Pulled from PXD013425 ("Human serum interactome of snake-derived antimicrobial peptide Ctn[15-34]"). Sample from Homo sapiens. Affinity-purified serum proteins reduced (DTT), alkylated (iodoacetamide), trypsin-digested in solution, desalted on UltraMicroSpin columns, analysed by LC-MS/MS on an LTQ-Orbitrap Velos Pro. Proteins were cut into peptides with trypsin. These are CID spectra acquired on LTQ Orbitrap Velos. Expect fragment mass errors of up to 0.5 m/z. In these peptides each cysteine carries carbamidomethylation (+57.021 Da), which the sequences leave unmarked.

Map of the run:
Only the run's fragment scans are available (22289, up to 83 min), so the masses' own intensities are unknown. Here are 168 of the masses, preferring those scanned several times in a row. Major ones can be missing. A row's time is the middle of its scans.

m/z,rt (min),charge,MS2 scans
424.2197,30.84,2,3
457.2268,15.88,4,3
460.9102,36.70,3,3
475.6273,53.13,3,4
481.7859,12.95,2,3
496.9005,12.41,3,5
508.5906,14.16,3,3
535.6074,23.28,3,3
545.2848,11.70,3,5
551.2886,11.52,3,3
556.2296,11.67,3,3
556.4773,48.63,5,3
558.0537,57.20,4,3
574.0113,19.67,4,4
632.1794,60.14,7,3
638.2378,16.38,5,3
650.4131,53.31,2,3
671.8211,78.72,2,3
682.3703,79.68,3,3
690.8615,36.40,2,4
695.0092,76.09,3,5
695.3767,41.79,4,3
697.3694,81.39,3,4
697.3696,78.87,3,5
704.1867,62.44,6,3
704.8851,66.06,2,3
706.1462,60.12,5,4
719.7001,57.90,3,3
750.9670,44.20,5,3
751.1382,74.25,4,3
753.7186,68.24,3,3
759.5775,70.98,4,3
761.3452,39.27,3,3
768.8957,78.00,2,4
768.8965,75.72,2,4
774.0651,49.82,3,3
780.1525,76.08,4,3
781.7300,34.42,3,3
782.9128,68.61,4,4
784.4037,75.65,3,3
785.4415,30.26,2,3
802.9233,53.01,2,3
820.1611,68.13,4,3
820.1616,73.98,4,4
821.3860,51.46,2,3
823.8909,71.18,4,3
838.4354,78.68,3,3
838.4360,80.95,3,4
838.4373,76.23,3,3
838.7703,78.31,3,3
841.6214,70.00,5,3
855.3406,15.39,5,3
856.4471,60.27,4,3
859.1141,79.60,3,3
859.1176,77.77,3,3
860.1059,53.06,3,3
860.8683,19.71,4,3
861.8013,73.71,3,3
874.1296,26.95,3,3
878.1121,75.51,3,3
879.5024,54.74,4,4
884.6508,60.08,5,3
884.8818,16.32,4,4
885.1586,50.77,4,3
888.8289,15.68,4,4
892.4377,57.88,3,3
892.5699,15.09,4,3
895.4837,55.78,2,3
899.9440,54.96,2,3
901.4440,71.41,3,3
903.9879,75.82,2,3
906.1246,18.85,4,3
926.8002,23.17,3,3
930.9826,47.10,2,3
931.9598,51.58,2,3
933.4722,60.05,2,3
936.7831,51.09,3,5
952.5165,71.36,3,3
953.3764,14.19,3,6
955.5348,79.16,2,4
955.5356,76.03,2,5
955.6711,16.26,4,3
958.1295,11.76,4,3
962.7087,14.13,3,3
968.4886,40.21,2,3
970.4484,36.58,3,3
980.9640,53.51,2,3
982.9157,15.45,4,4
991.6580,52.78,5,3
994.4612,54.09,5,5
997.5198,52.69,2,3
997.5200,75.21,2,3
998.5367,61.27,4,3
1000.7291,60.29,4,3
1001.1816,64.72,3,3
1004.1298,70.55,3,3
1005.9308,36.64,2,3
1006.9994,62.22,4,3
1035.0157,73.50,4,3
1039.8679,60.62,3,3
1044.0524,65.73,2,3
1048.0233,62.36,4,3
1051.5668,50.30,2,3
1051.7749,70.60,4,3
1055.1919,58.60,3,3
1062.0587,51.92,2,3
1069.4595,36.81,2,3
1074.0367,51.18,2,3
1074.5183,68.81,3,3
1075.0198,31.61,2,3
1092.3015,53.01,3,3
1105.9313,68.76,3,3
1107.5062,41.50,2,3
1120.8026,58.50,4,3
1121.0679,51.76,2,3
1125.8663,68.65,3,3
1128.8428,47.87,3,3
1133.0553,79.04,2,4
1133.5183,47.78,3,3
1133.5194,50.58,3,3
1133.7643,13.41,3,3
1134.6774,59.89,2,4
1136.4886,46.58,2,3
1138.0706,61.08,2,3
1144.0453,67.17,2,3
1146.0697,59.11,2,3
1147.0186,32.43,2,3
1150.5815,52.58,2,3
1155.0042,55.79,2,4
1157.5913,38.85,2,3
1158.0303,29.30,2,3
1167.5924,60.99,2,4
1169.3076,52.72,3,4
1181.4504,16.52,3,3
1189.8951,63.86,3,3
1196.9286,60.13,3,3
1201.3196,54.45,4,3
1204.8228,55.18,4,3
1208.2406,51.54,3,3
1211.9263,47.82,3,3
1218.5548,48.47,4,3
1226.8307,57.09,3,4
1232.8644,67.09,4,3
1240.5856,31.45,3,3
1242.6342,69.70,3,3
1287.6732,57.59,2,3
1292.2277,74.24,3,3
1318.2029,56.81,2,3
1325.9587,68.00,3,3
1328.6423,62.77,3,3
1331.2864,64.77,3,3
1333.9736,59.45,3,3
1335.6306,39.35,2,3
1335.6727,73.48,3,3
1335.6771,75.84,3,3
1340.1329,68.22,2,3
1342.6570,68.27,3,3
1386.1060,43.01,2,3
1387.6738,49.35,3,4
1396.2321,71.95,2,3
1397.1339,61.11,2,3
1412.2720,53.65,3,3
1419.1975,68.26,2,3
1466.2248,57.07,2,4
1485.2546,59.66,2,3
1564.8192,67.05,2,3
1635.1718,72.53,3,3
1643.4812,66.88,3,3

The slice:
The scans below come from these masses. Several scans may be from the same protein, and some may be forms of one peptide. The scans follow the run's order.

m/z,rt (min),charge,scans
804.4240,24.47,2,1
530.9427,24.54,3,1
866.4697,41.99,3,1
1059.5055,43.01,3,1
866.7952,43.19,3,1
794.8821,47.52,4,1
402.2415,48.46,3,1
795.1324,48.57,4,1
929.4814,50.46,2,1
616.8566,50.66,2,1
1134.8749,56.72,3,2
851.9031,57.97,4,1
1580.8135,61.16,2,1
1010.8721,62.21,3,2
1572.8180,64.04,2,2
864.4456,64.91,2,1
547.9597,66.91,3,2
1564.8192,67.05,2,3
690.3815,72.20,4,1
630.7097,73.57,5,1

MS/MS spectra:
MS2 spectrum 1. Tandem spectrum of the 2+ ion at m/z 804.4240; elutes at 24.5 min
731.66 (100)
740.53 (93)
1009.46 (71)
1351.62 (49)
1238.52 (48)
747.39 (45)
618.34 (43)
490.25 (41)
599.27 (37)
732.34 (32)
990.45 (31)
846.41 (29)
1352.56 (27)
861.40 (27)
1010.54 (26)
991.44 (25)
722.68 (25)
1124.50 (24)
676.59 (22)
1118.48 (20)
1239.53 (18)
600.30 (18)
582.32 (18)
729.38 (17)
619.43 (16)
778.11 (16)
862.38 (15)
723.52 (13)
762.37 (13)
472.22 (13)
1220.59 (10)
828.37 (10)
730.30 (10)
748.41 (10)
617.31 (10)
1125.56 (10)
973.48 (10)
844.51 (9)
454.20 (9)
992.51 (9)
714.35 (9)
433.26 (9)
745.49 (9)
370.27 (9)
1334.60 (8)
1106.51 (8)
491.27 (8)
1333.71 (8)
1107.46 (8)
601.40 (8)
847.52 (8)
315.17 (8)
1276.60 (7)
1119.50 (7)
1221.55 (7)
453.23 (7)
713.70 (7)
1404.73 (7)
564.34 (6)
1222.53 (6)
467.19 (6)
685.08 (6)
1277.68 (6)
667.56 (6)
Sequences that fit: {"KQINDYVEKGTQGK": 0.99}
Source protein: Alpha-1-antitrypsin (SERPINA1, P01009)
Assignments:
  731.66 b13++ or y13-H2O++
  740.53 y13++
  1009.46 y9
  1351.62 y12
  1238.52 y11
  747.39 y7
  618.34 y6
  490.25 y5
  599.27 b5
  990.45 b8
  846.41 y8
  1352.56 y12 iso1
  861.40 b7
  1010.54 y9 iso1
  1124.50 y10
  676.59 y12++
  1118.48 b9
  1239.53 y11 iso1
  582.32 b5-NH3
  729.38 y7-H2O
  619.43 y6 iso1
  862.38 b7 iso1
  762.37 b6
  472.22 y5-H2O
  1220.59 y11-H2O
  828.37 y8-H2O
  748.41 y7 iso1
  1125.56 y10 iso1
  973.48 b8-NH3
  433.26 y4
  370.27 b3
  1334.60 y12-NH3
  1106.51 y10-H2O
  491.27 y5 iso1
  1333.71 y12-H2O
  847.52 y8 iso1
  315.17 y3-NH3
  1276.60 b11
  1119.50 b9 iso1
  1404.73 b12
  467.19 b4-NH3
  1277.68 b11 iso1

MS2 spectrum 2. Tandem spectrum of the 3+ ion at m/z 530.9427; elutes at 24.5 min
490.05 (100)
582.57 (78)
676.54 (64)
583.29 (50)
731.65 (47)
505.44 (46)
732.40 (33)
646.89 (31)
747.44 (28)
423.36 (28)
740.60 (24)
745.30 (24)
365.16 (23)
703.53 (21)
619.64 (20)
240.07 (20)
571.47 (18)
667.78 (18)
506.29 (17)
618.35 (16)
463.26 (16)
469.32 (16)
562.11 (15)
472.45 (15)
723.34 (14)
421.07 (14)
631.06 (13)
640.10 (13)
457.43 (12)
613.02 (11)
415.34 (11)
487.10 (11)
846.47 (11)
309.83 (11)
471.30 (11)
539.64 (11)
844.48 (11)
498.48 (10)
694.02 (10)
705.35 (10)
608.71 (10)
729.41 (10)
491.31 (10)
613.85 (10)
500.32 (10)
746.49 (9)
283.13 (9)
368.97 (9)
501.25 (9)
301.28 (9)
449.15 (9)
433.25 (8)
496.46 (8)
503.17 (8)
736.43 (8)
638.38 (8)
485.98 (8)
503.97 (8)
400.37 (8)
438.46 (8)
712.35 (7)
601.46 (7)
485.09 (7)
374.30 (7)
Sequences that fit: {"KQIN[Ammonia-loss]DYVEKGTQGK": 0.40, "KQ[Ammonia-loss]INDYVEKGTQGK": 0.30}
Source protein: Alpha-1-antitrypsin (SERPINA1, P01009), if the peptide is right
Assignments (best match):
  731.65 y13++
  505.44 y9++
  747.44 y7
  745.30 b6
  667.78 y12++
  618.35 y6
  846.47 y8
  309.83 y6++
  844.48 b7
  746.49 b6 iso1
  433.25 y4
  601.46 y6-NH3
  374.30 y7++

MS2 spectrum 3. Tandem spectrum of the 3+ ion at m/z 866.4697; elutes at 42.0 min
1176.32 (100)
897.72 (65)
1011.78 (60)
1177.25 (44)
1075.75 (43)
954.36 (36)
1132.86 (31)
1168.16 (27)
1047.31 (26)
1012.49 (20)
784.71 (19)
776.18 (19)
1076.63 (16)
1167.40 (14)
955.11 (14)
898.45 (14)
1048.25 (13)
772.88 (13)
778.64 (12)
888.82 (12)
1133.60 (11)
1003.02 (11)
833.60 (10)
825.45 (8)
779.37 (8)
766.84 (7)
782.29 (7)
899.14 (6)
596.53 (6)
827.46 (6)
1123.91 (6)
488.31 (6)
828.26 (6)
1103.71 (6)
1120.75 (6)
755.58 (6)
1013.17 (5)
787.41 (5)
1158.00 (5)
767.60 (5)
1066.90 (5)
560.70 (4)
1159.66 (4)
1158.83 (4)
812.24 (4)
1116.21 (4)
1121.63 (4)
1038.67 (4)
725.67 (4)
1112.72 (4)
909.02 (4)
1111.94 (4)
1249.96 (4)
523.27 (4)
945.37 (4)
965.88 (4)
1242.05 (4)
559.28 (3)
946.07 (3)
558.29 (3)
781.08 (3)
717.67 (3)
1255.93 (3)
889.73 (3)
Sequences that fit: {"VFSNGADLSGVTEEAPLKLSKAVHK": 0.99}
Source protein: Alpha-1-antitrypsin (SERPINA1, P01009)
Assignments:
  1176.32 y23++
  897.72 y17++
  1011.78 y19++
  1075.75 y21++
  954.36 y18++
  1132.86 y22++
  1047.31 y20++ or b11
  784.71 y23+++
  776.18 y14++
  1167.40 y23-H2O++
  1003.02 y19-NH3++ or y19-H2O++
  833.60 y24+++
  825.45 y15++
  488.31 b5-NH3
  1103.71 y10-NH3
  1120.75 y10
  1121.63 y10 iso1
  725.67 y13++
  559.28 b6-NH3
  558.29 b6-H2O

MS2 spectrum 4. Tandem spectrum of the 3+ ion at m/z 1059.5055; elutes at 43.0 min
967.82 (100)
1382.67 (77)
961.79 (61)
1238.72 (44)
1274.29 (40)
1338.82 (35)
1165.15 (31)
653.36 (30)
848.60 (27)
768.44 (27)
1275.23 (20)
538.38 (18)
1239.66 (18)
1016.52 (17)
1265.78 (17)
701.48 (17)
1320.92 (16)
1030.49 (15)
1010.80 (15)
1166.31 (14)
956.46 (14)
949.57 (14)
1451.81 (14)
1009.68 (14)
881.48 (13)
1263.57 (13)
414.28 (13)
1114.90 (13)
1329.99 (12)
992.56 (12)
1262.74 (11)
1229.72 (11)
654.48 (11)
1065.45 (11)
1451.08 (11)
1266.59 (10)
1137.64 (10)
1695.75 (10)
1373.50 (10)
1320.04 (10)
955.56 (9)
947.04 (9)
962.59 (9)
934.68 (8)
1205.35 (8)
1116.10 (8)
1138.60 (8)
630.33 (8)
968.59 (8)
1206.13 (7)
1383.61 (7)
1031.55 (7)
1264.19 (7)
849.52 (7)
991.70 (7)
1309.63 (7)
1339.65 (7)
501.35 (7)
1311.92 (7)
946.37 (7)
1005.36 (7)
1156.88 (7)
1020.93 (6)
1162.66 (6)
Sequences that fit: {"LYHSEAFTVNFGDTEEAKKQIN[Deamidated]DYVEK": 0.98}
Source protein: Alpha-1-antitrypsin (SERPINA1, P01009)
Assignments:
  967.82 y25+++ or b25+++
  1238.72 y21++
  1274.29 y22++
  1338.82 y23++
  1165.15 y20++
  653.36 y5
  848.60 y14++ or b7
  768.44 y6
  538.38 y4
  1265.78 y10
  701.48 b6
  1030.49 b9-H2O
  956.46 b17++
  949.57 b8
  1009.68 y8
  881.48 y7
  414.28 b3
  1114.90 y19++
  992.56 y8-NH3
  1262.74 b22++
  1229.72 y21-H2O++
  654.48 y5 iso1
  1065.45 y18++
  1451.08 y25++ or b25++
  1266.59 y10 iso1
  1137.64 y9
  1320.04 b23++
  934.68 y16++
  1205.35 b21++
  1138.60 y9 iso1
  630.33 b5
  1031.55 b9-H2O iso1
  991.70 y8-H2O
  1309.63 b11
  501.35 b4
  1162.66 b10

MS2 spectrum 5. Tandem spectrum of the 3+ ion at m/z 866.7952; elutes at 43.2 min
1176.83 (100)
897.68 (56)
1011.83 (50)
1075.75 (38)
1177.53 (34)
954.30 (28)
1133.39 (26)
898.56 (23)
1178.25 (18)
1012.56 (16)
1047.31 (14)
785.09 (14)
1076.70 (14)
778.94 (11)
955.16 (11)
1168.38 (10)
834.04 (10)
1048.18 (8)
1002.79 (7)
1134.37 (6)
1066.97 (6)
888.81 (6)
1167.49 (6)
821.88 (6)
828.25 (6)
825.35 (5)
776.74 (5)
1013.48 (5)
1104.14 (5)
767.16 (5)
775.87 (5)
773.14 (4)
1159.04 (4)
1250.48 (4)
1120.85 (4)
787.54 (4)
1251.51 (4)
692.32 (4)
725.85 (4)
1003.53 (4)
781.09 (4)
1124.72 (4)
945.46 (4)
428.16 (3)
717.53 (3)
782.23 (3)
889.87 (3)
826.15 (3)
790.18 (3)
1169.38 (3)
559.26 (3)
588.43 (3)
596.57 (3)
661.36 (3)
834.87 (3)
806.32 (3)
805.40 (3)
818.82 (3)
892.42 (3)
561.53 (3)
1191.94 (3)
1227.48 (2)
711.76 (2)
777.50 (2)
Relative to scan 3, the neutral mass is about 0.98 Da heavier. Recurring here: that scan's y10, y17++, y18++, y19++, y21++, y23+++ and y24+++.
Sequences that fit: {"VFSN[Deamidated]GADLSGVTEEAPLKLSKAVHK": 0.95}
Source protein: Alpha-1-antitrypsin (SERPINA1, P01009)
Assignments:
  1176.83 y23++
  897.68 y17++
  1011.83 y19++
  1075.75 y21++
  954.30 y18++
  1133.39 y22++
  1047.31 y20++
  785.09 y23+++
  834.04 y24+++
  1120.85 y10
  692.32 b7
  559.26 b6-H2O
  805.40 b8
  892.42 b9

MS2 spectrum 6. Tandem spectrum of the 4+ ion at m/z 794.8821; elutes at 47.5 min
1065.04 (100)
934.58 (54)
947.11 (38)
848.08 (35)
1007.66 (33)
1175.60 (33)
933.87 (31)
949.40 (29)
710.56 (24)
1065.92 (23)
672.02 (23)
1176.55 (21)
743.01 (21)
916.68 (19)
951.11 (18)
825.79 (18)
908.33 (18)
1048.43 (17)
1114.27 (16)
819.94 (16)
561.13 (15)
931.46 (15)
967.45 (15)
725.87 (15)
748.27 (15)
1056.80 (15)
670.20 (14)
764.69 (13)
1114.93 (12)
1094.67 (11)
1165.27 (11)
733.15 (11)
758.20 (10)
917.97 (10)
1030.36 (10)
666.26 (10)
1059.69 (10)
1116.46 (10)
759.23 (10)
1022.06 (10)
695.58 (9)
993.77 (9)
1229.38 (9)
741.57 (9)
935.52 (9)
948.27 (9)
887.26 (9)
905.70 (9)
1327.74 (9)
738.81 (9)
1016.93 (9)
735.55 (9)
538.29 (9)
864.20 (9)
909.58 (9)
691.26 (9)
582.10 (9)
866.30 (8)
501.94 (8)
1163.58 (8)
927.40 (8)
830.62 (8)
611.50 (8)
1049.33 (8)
Same neutral mass as scan 4, in a different charge state, but 5 min later. A modification may sit on another residue here, which would move the fragments between the two sites. The peaks in common include scan 4's b8, y4, y18++ and y20++.
Sequences that fit: {"LYHSEAFTVN[Deamidated]FGDTEEAKKQINDYVEK": 0.70, "LYHSEAFTVNFGDTEEAKKQIN[Deamidated]DYVEK": 0.15, "LYHSEAFTVNFGDTEEAKKQ[Deamidated]INDYVEK": 0.05}
Source protein: Alpha-1-antitrypsin (SERPINA1, P01009)
Assignments (best match):
  1065.04 y18++
  848.08 y14++
  1007.66 y17++
  933.87 y16++
  949.40 b8
  1048.43 b9
  931.46 b8-H2O
  1165.27 y20++
  1030.36 b9-H2O
  905.70 y15++
  538.29 y4
  1163.58 b10
  1049.33 b9 iso1

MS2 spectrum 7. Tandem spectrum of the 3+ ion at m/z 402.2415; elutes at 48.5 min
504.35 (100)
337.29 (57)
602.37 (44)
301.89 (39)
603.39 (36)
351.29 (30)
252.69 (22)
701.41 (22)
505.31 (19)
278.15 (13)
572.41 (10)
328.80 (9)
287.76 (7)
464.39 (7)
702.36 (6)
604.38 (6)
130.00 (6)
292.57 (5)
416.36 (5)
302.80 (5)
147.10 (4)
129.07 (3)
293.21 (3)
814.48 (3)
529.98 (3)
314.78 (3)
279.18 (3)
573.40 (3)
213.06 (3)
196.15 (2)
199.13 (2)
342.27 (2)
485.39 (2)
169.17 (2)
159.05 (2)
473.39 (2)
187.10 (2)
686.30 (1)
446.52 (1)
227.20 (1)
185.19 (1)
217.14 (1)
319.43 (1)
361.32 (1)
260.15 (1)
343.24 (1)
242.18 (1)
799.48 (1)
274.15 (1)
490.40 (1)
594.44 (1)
Sequences that fit: {"KLSSWVLLMK": 0.99}
Source protein: Alpha-1-antitrypsin (SERPINA1, P01009)
Assignments:
  504.35 y4
  602.37 b5
  301.89 b5++
  351.29 b6++
  252.69 y4++
  701.41 b6
  505.31 y4 iso1
  278.15 y2
  464.39 b8++
  702.36 b6 iso1
  130.00 y1-NH3
  416.36 b4
  147.10 y1
  129.07 y1-H2O
  814.48 b7
  196.15 y3++
  342.27 b6-H2O++

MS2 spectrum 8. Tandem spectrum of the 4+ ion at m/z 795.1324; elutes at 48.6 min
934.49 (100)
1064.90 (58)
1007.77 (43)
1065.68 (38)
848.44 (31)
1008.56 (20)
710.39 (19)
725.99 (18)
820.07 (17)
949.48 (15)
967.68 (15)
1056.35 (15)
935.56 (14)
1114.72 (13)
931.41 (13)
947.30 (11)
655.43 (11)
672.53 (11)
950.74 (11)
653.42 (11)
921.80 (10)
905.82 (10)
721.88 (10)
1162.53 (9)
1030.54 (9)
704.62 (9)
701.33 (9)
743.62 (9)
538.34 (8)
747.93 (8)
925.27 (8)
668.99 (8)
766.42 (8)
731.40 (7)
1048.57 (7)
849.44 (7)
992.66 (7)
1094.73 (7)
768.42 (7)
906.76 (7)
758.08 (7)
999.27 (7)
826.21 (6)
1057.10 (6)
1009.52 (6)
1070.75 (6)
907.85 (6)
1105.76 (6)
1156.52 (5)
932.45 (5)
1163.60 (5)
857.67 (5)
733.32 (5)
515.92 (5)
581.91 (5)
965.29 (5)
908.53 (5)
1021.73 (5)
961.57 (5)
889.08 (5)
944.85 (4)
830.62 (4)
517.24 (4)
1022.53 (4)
Sequences that fit: {"LYHSEAFTVNFGDTEEAKKQIN[Deamidated]DYVEK picked at isotope +1": 0.90}
Source protein: Alpha-1-antitrypsin (SERPINA1, P01009)
Assignments:
  934.49 y16++
  1064.90 y18++
  1007.77 y17++
  848.44 b7 or y14++
  949.48 b8
  967.68 y25+++
  1114.72 y19++
  931.41 b8-H2O
  655.43 b11++
  672.53 y17+++
  653.42 y5
  905.82 y15++
  1162.53 b10
  1030.54 b9-H2O
  701.33 b6
  743.62 y19+++
  538.34 y4
  1048.57 b9
  768.42 y6
  932.45 b8-H2O iso1
  1163.60 b10 iso1

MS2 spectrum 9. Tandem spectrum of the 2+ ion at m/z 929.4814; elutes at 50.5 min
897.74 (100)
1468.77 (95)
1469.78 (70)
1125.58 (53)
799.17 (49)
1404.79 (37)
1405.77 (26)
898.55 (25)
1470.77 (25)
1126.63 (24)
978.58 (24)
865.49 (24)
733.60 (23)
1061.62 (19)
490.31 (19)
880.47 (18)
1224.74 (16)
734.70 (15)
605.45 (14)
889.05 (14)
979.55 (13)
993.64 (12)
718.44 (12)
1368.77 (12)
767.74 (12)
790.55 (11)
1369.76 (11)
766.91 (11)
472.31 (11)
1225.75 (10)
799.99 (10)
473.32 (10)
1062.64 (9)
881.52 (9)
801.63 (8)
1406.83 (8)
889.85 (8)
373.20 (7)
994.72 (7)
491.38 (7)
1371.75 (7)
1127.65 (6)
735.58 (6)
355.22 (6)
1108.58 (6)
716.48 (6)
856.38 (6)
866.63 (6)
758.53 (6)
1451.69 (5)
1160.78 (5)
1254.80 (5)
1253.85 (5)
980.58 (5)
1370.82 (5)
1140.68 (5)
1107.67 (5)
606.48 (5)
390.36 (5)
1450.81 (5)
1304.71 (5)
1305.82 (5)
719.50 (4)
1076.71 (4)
Sequences that fit: {"FNKPFVFLMIEQ[Deamidated]N[Deamidated]TK": 0.70}
Source protein: Alpha-1-antitrypsin (SERPINA1, P01009), if the peptide is right
Assignments:
  1468.77 y12
  1469.78 y12 iso1
  1125.58 y9
  799.17 y13++
  1126.63 y9 iso1
  978.58 y8
  865.49 y7
  733.60 b6
  880.47 b7
  1224.74 y10
  979.55 y8 iso1
  993.64 b8
  1225.75 y10 iso1
  881.52 b7 iso1
  373.20 b3-NH3
  994.72 b8 iso1
  1371.75 y11
  1108.58 y9-NH3
  866.63 y7 iso1
  1451.69 y12-NH3
  390.36 b3
  1450.81 y12-H2O

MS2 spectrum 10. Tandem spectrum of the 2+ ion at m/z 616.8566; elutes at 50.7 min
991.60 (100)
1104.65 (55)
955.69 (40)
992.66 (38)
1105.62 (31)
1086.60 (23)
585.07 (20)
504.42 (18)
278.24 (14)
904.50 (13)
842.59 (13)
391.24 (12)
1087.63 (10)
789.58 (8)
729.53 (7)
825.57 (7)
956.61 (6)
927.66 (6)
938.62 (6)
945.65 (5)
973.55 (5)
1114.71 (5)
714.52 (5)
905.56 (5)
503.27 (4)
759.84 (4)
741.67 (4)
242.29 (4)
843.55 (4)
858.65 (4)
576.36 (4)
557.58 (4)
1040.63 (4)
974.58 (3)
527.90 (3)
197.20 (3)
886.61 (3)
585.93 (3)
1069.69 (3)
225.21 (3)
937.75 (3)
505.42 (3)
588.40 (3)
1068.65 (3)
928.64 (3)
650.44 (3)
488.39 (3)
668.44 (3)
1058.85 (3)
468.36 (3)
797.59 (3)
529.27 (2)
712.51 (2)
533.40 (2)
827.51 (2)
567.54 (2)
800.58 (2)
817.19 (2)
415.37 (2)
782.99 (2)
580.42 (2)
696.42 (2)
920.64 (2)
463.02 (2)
Compared with scan 7, this peptide measures about 28.00 Da heavier. Recurring here: scan 7's y2 and y4. Shifted by that mass: that scan's b6 to 729.53, b7 to 842.59.
Sequences that fit: {"KLSS[Formyl]WVLLMK": 0.85}
Source protein: Alpha-1-antitrypsin (SERPINA1, P01009)
Assignments:
  991.60 y8
  1104.65 y9
  955.69 b8
  992.66 y8 iso1
  1105.62 y9 iso1
  1086.60 b9
  504.42 y4
  278.24 y2
  904.50 y7
  842.59 b7
  391.24 y3
  789.58 y6
  729.53 b6
  825.57 b7-NH3
  956.61 b8 iso1
  927.66 a8
  938.62 b8-NH3
  973.55 y8-H2O
  905.56 y7 iso1
  242.29 b2
  843.55 b7 iso1
  886.61 y7-H2O
  1069.69 b9-NH3
  225.21 b2-NH3
  505.42 y4 iso1
  1068.65 b9-H2O
  712.51 b6-NH3

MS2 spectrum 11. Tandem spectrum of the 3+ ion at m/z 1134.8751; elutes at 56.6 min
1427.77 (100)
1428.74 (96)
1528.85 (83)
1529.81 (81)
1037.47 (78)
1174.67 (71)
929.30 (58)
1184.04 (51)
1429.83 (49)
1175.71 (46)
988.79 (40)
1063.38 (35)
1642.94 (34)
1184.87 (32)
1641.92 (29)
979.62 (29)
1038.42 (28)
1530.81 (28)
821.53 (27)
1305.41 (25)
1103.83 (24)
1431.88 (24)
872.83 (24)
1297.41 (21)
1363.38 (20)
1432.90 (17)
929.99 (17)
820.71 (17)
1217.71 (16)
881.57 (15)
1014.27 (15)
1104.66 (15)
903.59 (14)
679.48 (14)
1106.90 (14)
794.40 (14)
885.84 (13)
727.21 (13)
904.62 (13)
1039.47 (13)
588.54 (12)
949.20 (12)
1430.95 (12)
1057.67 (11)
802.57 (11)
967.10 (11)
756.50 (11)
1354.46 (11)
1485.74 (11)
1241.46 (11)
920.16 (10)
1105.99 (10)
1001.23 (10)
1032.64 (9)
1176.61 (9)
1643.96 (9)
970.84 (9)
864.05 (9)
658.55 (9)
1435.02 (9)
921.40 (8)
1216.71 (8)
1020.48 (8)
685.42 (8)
Sequences that fit: {"TDTSHHDQDHPTFNKITPNLAEFAFSLYR": 0.99}
Source protein: Alpha-1-antitrypsin (SERPINA1, P01009)
Assignments:
  1427.77 y12
  1428.74 y12 iso1
  1528.85 y13
  1529.81 y13 iso1
  1037.47 b9
  1174.67 y20-H2O++ or b10
  1184.04 y20++
  988.79 b17++
  1641.92 y14
  979.62 b17-H2O++
  1038.42 b9 iso1
  821.53 y14++
  1305.41 y22++
  881.57 b15++
  903.59 y7
  679.48 b6
  794.40 b7
  885.84 y15++
  756.50 y6
  1241.46 y21++
  1032.64 y8
  1216.71 y10
  685.42 y5

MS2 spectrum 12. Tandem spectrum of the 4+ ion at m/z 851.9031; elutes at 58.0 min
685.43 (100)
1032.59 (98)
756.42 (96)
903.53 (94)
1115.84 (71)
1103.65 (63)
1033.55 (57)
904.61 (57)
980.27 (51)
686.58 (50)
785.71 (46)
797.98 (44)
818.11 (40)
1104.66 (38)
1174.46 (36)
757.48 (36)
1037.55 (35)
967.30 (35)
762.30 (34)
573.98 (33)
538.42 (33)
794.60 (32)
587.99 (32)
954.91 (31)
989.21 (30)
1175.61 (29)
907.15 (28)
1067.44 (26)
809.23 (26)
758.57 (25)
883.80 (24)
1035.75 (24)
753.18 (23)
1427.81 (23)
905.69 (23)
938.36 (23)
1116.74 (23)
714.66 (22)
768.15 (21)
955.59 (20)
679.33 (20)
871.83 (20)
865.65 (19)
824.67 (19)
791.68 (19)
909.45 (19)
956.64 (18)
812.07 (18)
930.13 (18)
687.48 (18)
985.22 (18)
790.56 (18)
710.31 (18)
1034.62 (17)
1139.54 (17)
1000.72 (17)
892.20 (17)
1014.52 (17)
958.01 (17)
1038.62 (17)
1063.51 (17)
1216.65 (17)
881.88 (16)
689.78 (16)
Sequences that fit: {"TDTSHHDQDHPTFN[Deamidated]KITPNLAEFAFSLYR picked at isotope +1": 0.65, "TDTSHHDQDHPTFN[Deamidated]KITPN[Deamidated]LAEFAFSLYR": 0.20}
Source protein: Alpha-1-antitrypsin (SERPINA1, P01009)
Assignments (best match):
  685.43 y5
  1032.59 y8
  756.42 y6
  903.53 y7
  1115.84 y19++
  1103.65 y9
  1033.55 y8 iso1
  904.61 y7 iso1
  686.58 y5 iso1
  818.11 b14++
  1104.66 y9 iso1
  1174.46 b10
  757.48 y6 iso1
  1037.55 b18++ or b9
  538.42 y4
  587.99 b10++
  954.91 y24+++
  989.21 b17++
  1175.61 b10 iso1
  1067.44 y18++
  883.80 b23+++
  1427.81 y12
  938.36 b16++
  714.66 y12++
  679.33 b6
  909.45 y23+++
  1000.72 y25+++
  1063.51 y27+++
  1216.65 y10
  881.88 b15++

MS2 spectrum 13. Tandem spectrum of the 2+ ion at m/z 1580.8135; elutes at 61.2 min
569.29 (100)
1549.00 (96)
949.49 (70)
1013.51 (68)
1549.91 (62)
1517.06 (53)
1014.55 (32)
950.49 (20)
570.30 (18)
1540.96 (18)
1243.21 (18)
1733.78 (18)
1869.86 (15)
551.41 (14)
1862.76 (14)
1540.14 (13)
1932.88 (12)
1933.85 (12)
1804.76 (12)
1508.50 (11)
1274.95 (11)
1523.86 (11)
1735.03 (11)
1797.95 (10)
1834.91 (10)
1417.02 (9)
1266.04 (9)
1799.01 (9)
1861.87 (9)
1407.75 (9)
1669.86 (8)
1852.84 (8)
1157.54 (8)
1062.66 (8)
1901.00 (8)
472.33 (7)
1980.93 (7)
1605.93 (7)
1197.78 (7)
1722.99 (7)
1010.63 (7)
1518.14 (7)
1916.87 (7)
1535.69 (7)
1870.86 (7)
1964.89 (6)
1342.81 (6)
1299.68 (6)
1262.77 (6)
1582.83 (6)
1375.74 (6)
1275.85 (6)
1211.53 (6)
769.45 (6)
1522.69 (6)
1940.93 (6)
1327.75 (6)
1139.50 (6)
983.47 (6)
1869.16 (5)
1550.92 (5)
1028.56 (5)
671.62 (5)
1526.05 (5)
Sequences that fit: {"AVLTIDEKGTEAAGAM[Oxidation]FLEAIPM[Oxidation]SIPPEVK": 0.90}
Source protein: Alpha-1-antitrypsin (SERPINA1, P01009)
Assignments:
  569.29 y5
  1013.51 y9
  1014.55 y9 iso1
  570.30 y5 iso1
  1733.78 y15
  1932.88 y18
  1933.85 y18 iso1
  1804.76 y16
  1274.95 y24++
  1834.91 b18
  1861.87 y17
  1157.54 b11
  472.33 y4
  1197.78 y11
  1010.63 b10-H2O
  1299.68 b13
  1211.53 b12-NH3
  769.45 y7
  1139.50 b11-H2O
  1028.56 b10

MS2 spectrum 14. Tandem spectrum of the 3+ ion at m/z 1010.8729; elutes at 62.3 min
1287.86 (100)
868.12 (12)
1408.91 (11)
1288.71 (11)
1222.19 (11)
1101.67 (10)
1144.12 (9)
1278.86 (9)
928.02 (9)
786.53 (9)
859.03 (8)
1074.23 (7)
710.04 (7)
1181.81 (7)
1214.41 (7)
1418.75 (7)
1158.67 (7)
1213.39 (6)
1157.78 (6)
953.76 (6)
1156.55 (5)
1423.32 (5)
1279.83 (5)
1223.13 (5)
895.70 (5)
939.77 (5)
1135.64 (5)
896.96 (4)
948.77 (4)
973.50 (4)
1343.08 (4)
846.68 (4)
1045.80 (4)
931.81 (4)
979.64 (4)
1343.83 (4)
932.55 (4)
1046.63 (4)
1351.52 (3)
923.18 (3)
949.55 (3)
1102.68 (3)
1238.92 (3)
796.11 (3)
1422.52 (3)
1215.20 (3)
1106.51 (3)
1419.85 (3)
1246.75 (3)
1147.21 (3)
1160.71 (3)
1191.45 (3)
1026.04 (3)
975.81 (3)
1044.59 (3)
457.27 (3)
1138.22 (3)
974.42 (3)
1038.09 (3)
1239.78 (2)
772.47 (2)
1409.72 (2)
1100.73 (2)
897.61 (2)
Sequences that fit: {"TLNQPDSQLQLTTGN[Deamidated]GLFLSEGLKLVDK": 0.90}
Source protein: Alpha-1-antitrypsin (SERPINA1, P01009)
Assignments:
  1287.86 y24++
  1408.91 y26++
  1101.67 y10
  1278.86 y24-H2O++ or b24++
  1074.23 y20++
  1181.81 y22++
  1418.75 y13
  953.76 y18++
  896.96 y17++
  846.68 y16++
  1102.68 y10 iso1
  796.11 y15++
  1419.85 y13 iso1
  1138.22 y21++
  772.47 y7

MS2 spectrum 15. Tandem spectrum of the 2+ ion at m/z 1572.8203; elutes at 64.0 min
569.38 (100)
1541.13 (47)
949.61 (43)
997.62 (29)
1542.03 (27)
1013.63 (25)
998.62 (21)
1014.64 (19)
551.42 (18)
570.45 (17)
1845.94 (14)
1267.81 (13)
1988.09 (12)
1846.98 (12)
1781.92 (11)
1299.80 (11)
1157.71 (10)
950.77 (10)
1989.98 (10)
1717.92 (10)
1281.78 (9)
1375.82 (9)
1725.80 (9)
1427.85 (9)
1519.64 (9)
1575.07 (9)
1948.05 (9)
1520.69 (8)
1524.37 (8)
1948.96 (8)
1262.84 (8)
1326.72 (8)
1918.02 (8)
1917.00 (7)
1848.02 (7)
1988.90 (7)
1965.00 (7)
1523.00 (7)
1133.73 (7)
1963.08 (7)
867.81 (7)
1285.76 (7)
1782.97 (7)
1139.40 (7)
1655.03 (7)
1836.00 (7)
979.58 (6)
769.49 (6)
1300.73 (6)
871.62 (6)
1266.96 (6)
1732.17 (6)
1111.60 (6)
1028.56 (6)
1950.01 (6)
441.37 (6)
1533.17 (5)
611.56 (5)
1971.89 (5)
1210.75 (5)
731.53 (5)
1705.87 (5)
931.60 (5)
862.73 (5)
Compared with scan 13, this peptide measures about 15.99 Da lighter. The peaks in common include that scan's b10, b11, b13, y5, y7 and y9. Shifted by that mass, divided by the ion's charge: that scan's y15 to 1717.92, y17 to 1845.94, y18 to 1917.00, y24++ to 1266.96.
Sequences that fit: {"AVLTIDEKGTEAAGAMFLEAIPM[Oxidation]SIPPEVK": 0.85}
Source protein: Alpha-1-antitrypsin (SERPINA1, P01009)
Assignments:
  569.38 y5
  1013.63 y9
  1014.64 y9 iso1
  551.42 y5-H2O
  570.45 y5 iso1
  1845.94 y17
  1988.09 y19
  1846.98 y17 iso1
  1299.80 b13
  1157.71 b11
  1717.92 y15
  1281.78 b13-H2O
  1427.85 b15
  1948.05 b19
  1948.96 b19 iso1
  1326.72 y12
  1918.02 y18 iso1
  1917.00 y18
  1988.90 y19 iso1
  769.49 y7
  1300.73 b13 iso1
  1266.96 y24++
  1028.56 b10
  1210.75 b12-H2O
  1705.87 b17

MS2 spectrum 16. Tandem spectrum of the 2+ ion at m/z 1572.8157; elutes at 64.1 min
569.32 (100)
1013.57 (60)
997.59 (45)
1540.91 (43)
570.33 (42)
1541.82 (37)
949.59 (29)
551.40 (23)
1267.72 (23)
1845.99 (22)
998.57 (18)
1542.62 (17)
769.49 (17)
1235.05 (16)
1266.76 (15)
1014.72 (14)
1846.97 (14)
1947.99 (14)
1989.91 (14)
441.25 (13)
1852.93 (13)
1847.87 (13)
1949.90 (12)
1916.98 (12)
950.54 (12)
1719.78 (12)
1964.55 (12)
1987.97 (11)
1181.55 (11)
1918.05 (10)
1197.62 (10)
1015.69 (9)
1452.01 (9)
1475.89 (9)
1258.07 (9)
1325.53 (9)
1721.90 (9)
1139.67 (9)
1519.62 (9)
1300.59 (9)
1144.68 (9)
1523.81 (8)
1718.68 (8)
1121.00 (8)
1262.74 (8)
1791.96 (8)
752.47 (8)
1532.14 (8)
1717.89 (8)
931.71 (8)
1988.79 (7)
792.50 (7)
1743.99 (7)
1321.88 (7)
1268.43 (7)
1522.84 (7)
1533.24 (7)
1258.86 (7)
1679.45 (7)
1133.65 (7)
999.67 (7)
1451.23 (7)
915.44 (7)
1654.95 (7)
Same precursor as scan 15 and at about the same time. A modification may sit on another residue here, which would move the fragments between the two sites. Shared peaks include scan 15's y5, y7, y15, y17, y18, y19 and y24++.
Sequences that fit: {"AVLTIDEKGTEAAGAM[Oxidation]FLEAIPMSIPPEVK": 0.55, "AVLTIDEKGTEAAGAMFLEAIPM[Oxidation]SIPPEVK": 0.35}
Source protein: Alpha-1-antitrypsin (SERPINA1, P01009)
Assignments (best match):
  569.32 y5
  997.59 y9
  570.33 y5 iso1
  551.40 y5-H2O
  1845.99 y17
  998.57 y9 iso1
  769.49 y7
  1266.76 y24++
  1846.97 y17 iso1
  1916.98 y18
  1987.97 y19
  1181.55 y11
  1918.05 y18 iso1
  1721.90 b17
  1139.67 b11-H2O
  752.47 y7-NH3
  1717.89 y15
  1988.79 y19 iso1

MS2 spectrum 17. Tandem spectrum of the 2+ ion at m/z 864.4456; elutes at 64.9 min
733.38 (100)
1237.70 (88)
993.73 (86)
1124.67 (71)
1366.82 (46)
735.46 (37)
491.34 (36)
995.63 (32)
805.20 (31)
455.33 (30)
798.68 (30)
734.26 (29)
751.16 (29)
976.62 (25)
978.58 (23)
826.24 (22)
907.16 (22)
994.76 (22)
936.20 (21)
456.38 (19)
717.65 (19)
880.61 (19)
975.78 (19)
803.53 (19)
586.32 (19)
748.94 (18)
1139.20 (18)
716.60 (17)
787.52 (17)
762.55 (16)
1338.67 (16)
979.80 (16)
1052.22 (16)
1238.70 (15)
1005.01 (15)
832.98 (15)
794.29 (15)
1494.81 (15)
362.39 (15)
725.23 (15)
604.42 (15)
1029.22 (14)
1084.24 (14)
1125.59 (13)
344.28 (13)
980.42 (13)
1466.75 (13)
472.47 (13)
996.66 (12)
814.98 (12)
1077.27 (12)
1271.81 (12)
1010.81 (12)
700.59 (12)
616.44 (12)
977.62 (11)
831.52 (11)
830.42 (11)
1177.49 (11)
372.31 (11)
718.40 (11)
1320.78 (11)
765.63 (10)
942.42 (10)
Sequences that fit: {"FNKPFVFLMIEQNT": 0.99}
Source protein: Alpha-1-antitrypsin (SERPINA1, P01009)
Assignments:
  733.38 b6
  1237.70 b10
  993.73 b8
  1124.67 b9
  1366.82 b11
  735.46 y6
  491.34 y4
  995.63 y8
  805.20 b13++
  734.26 b6 iso1
  976.62 b8-NH3
  978.58 y8-NH3
  994.76 b8 iso1
  880.61 b7
  1338.67 y11
  1238.70 b10 iso1
  1494.81 b12
  362.39 a3 or y3
  604.42 y5
  1125.59 b9 iso1
  344.28 y3-H2O
  1466.75 y12
  996.66 y8 iso1
  616.44 b5-H2O
  831.52 y7-NH3
  372.31 b3-H2O
  718.40 y6-NH3
  1320.78 y11-H2O

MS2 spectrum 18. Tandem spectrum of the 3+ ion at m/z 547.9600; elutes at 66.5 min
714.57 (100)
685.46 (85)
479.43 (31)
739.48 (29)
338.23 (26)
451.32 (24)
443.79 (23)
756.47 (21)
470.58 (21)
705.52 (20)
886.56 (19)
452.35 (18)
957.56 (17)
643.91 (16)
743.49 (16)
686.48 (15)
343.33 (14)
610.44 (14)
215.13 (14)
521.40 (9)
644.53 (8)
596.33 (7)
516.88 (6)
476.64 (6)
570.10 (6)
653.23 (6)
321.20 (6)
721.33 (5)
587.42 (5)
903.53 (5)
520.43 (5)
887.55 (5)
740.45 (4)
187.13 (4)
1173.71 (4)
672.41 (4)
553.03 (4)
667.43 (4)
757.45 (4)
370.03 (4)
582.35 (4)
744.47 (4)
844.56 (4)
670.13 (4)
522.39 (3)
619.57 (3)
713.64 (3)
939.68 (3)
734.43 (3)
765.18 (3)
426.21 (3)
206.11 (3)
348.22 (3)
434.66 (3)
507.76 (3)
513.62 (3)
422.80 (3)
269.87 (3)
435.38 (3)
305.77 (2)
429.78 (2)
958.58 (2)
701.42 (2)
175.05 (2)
Compared with scan 11, the neutral mass is about 1760.75 Da lighter. Recurring here: scan 11's y5, y6 and y7.
Sequences that fit: {"ITPNLAEFAFSLYR": 0.99}
Source protein: Alpha-1-antitrypsin (SERPINA1, P01009)
Assignments:
  714.57 y12++
  685.46 y5
  479.43 b9++
  739.48 b7
  338.23 y2
  451.32 y3
  756.47 y6
  470.58 b9-H2O++
  705.52 y12-H2O++
  886.56 b8
  957.56 b9
  643.91 b12-H2O++
  686.48 y5 iso1
  343.33 y5++
  610.44 b6
  215.13 b2
  521.40 b5-H2O
  596.33 b11++
  516.88 y8++
  321.20 y2-NH3
  587.42 b11-H2O++
  903.53 y7
  520.43 y4-H2O
  887.55 b8 iso1
  740.45 b7 iso1
  187.13 a2
  667.43 y5-H2O
  757.45 y6 iso1
  734.43 b13++
  765.18 y13++
  426.21 b4
  958.58 b9 iso1

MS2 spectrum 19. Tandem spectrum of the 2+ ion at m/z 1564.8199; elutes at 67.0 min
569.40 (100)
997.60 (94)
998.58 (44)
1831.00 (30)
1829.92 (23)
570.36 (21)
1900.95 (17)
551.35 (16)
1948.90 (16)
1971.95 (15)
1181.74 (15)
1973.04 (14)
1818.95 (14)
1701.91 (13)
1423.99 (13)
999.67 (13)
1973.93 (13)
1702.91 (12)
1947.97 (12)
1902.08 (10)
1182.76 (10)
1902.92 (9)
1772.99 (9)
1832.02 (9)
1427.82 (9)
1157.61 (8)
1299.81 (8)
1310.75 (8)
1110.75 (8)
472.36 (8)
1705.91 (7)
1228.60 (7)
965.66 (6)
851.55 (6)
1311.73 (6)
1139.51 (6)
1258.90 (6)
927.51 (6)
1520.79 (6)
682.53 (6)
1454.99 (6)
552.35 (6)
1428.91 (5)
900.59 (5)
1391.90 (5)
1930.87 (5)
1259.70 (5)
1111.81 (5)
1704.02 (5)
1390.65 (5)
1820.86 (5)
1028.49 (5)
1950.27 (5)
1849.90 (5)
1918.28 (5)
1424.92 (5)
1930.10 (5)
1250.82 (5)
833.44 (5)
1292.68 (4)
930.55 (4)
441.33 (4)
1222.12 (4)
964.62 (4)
Against scan 15, the neutral mass is about 16.00 Da lighter. Shared peaks include that scan's b10, b11, b13, b15, b17, b19 and y5. Moved by the same mass: scan 15's y9 to 997.60, y12 to 1310.75, y15 to 1701.91, y17 to 1829.92, y18 to 1900.95.
Sequences that fit: {"AVLTIDEKGTEAAGAMFLEAIPMSIPPEVK": 0.99}
Source protein: Alpha-1-antitrypsin (SERPINA1, P01009)
Assignments:
  569.40 y5
  997.60 y9
  998.58 y9 iso1
  1831.00 y17 iso1
  1829.92 y17
  570.36 y5 iso1
  1900.95 y18
  551.35 y5-H2O
  1948.90 b19 iso1
  1971.95 y19
  1181.74 y11
  1973.04 y19 iso1
  1818.95 b18
  1701.91 y15
  1702.91 y15 iso1
  1947.97 b19
  1902.08 y18 iso1
  1182.76 y11 iso1
  1772.99 y16
  1427.82 b15
  1157.61 b11
  1299.81 b13
  1310.75 y12
  1110.75 y10
  472.36 y4
  1705.91 b17
  1228.60 b12
  851.55 y15++
  1311.73 y12 iso1
  1139.51 b11-H2O
  1258.90 y24++
  927.51 b9
  682.53 y6
  1428.91 b15 iso1
  900.59 y8
  1111.81 y10 iso1
  1028.49 b10
  1930.10 b19-H2O
  1292.68 y12-H2O

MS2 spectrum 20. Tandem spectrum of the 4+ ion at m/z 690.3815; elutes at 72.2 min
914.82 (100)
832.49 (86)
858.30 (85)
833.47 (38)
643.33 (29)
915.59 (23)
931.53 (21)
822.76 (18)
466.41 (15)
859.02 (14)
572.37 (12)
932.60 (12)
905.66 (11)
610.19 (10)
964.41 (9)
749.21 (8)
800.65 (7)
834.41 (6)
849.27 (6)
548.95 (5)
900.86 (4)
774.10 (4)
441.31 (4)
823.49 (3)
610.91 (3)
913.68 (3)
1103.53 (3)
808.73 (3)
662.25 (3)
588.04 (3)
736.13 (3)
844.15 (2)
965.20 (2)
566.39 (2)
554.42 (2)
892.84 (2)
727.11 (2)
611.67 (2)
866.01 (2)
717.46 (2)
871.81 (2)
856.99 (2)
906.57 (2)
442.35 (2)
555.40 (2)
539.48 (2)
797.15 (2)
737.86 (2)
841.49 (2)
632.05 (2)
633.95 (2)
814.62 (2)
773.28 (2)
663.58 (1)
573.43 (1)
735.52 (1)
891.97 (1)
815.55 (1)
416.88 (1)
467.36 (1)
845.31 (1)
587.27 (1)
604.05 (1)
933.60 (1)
Sequences that fit: {"IVDLVKELDRDTVFALVN[Deamidated]YIFFK": 0.95}
Source protein: Alpha-1-antitrypsin (SERPINA1, P01009)
Assignments:
  914.82 b16++
  832.49 y6
  858.30 b15++
  833.47 y6 iso1
  643.33 b17+++
  931.53 y7
  822.76 b14++ or b21+++
  466.41 y7++
  572.37 b15+++
  932.60 y7 iso1
  905.66 b16-H2O++
  610.19 b16+++
  964.41 b17++
  749.21 b13++
  554.42 y4

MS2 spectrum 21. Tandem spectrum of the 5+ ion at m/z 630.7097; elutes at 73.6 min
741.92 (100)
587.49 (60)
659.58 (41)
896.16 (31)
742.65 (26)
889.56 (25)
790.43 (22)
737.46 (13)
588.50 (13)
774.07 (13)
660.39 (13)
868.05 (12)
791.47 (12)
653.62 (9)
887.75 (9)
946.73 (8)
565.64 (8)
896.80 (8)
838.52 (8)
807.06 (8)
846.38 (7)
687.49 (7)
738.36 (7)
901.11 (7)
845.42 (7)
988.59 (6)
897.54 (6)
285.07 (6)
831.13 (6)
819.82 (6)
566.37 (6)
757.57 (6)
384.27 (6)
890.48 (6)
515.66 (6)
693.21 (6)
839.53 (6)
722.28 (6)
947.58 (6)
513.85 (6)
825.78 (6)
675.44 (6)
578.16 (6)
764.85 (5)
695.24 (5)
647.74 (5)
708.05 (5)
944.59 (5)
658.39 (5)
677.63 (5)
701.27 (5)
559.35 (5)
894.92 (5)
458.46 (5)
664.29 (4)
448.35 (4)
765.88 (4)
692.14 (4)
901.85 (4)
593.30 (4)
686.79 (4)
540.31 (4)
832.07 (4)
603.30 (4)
Sequences that fit: {"GKWERPFEVKDTEEEDFHVDQVTTVK picked at isotope +1": 0.90}
Source protein: Alpha-1-antitrypsin (SERPINA1, P01009)
Assignments:
  587.49 y10++
  659.58 b16+++
  889.56 y8
  790.43 y7
  737.46 b12++ or b6-NH3
  774.07 y13++
  868.05 b21+++
  791.47 y7 iso1
  946.73 y16++
  565.64 b9++
  838.52 y14++
  890.48 y8 iso1
  675.44 y6
  448.35 y4

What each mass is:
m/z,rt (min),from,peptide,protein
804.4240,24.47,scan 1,KQINDYVEKGTQGK,SERPINA1
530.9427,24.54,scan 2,KQIN[Ammonia-loss]DYVEKGTQGK (only a guess),"SERPINA1, if the peptide is right"
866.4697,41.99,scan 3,VFSNGADLSGVTEEAPLKLSKAVHK,SERPINA1
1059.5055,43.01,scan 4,LYHSEAFTVNFGDTEEAKKQIN[Deamidated]DYVEK,SERPINA1
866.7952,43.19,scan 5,VFSN[Deamidated]GADLSGVTEEAPLKLSKAVHK,SERPINA1
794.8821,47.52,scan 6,LYHSEAFTVN[Deamidated]FGDTEEAKKQINDYVEK (site uncertain),SERPINA1
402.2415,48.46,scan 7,KLSSWVLLMK,SERPINA1
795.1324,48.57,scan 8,LYHSEAFTVNFGDTEEAKKQIN[Deamidated]DYVEK picked at isotope +1,SERPINA1
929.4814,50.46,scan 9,FNKPFVFLMIEQ[Deamidated]N[Deamidated]TK (uncertain),"SERPINA1, if the peptide is right"
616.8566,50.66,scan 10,KLSS[Formyl]WVLLMK,SERPINA1
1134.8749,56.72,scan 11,TDTSHHDQDHPTFNKITPNLAEFAFSLYR,SERPINA1
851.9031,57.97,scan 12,TDTSHHDQDHPTFN[Deamidated]KITPNLAEFAFSLYR picked at isotope +1 (modification uncertain),SERPINA1
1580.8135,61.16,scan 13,AVLTIDEKGTEAAGAM[Oxidation]FLEAIPM[Oxidation]SIPPEVK,SERPINA1
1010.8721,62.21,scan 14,TLNQPDSQLQLTTGN[Deamidated]GLFLSEGLKLVDK,SERPINA1
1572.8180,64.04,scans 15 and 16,AVLTIDEKGTEAAGAMFLEAIPM[Oxidation]SIPPEVK,SERPINA1
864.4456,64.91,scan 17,FNKPFVFLMIEQNT,SERPINA1
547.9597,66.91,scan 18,ITPNLAEFAFSLYR,SERPINA1
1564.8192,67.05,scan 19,AVLTIDEKGTEAAGAMFLEAIPMSIPPEVK,SERPINA1
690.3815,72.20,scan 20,IVDLVKELDRDTVFALVN[Deamidated]YIFFK,SERPINA1
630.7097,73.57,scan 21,GKWERPFEVKDTEEEDFHVDQVTTVK picked at isotope +1,SERPINA1

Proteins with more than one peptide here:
- Scans 1, 3, 4, 5, 6, 7, 8, 10, 11, 12, 13, 14, 15, 16, 17, 18, 19, 20 and 21: 11 peptides of Alpha-1-antitrypsin (SERPINA1, P01009). These scans cover residues 35-63, 126-153, 161-241, 258-267 and 335-403 of its 418 residues. Scans 2 and 9 may belong here too.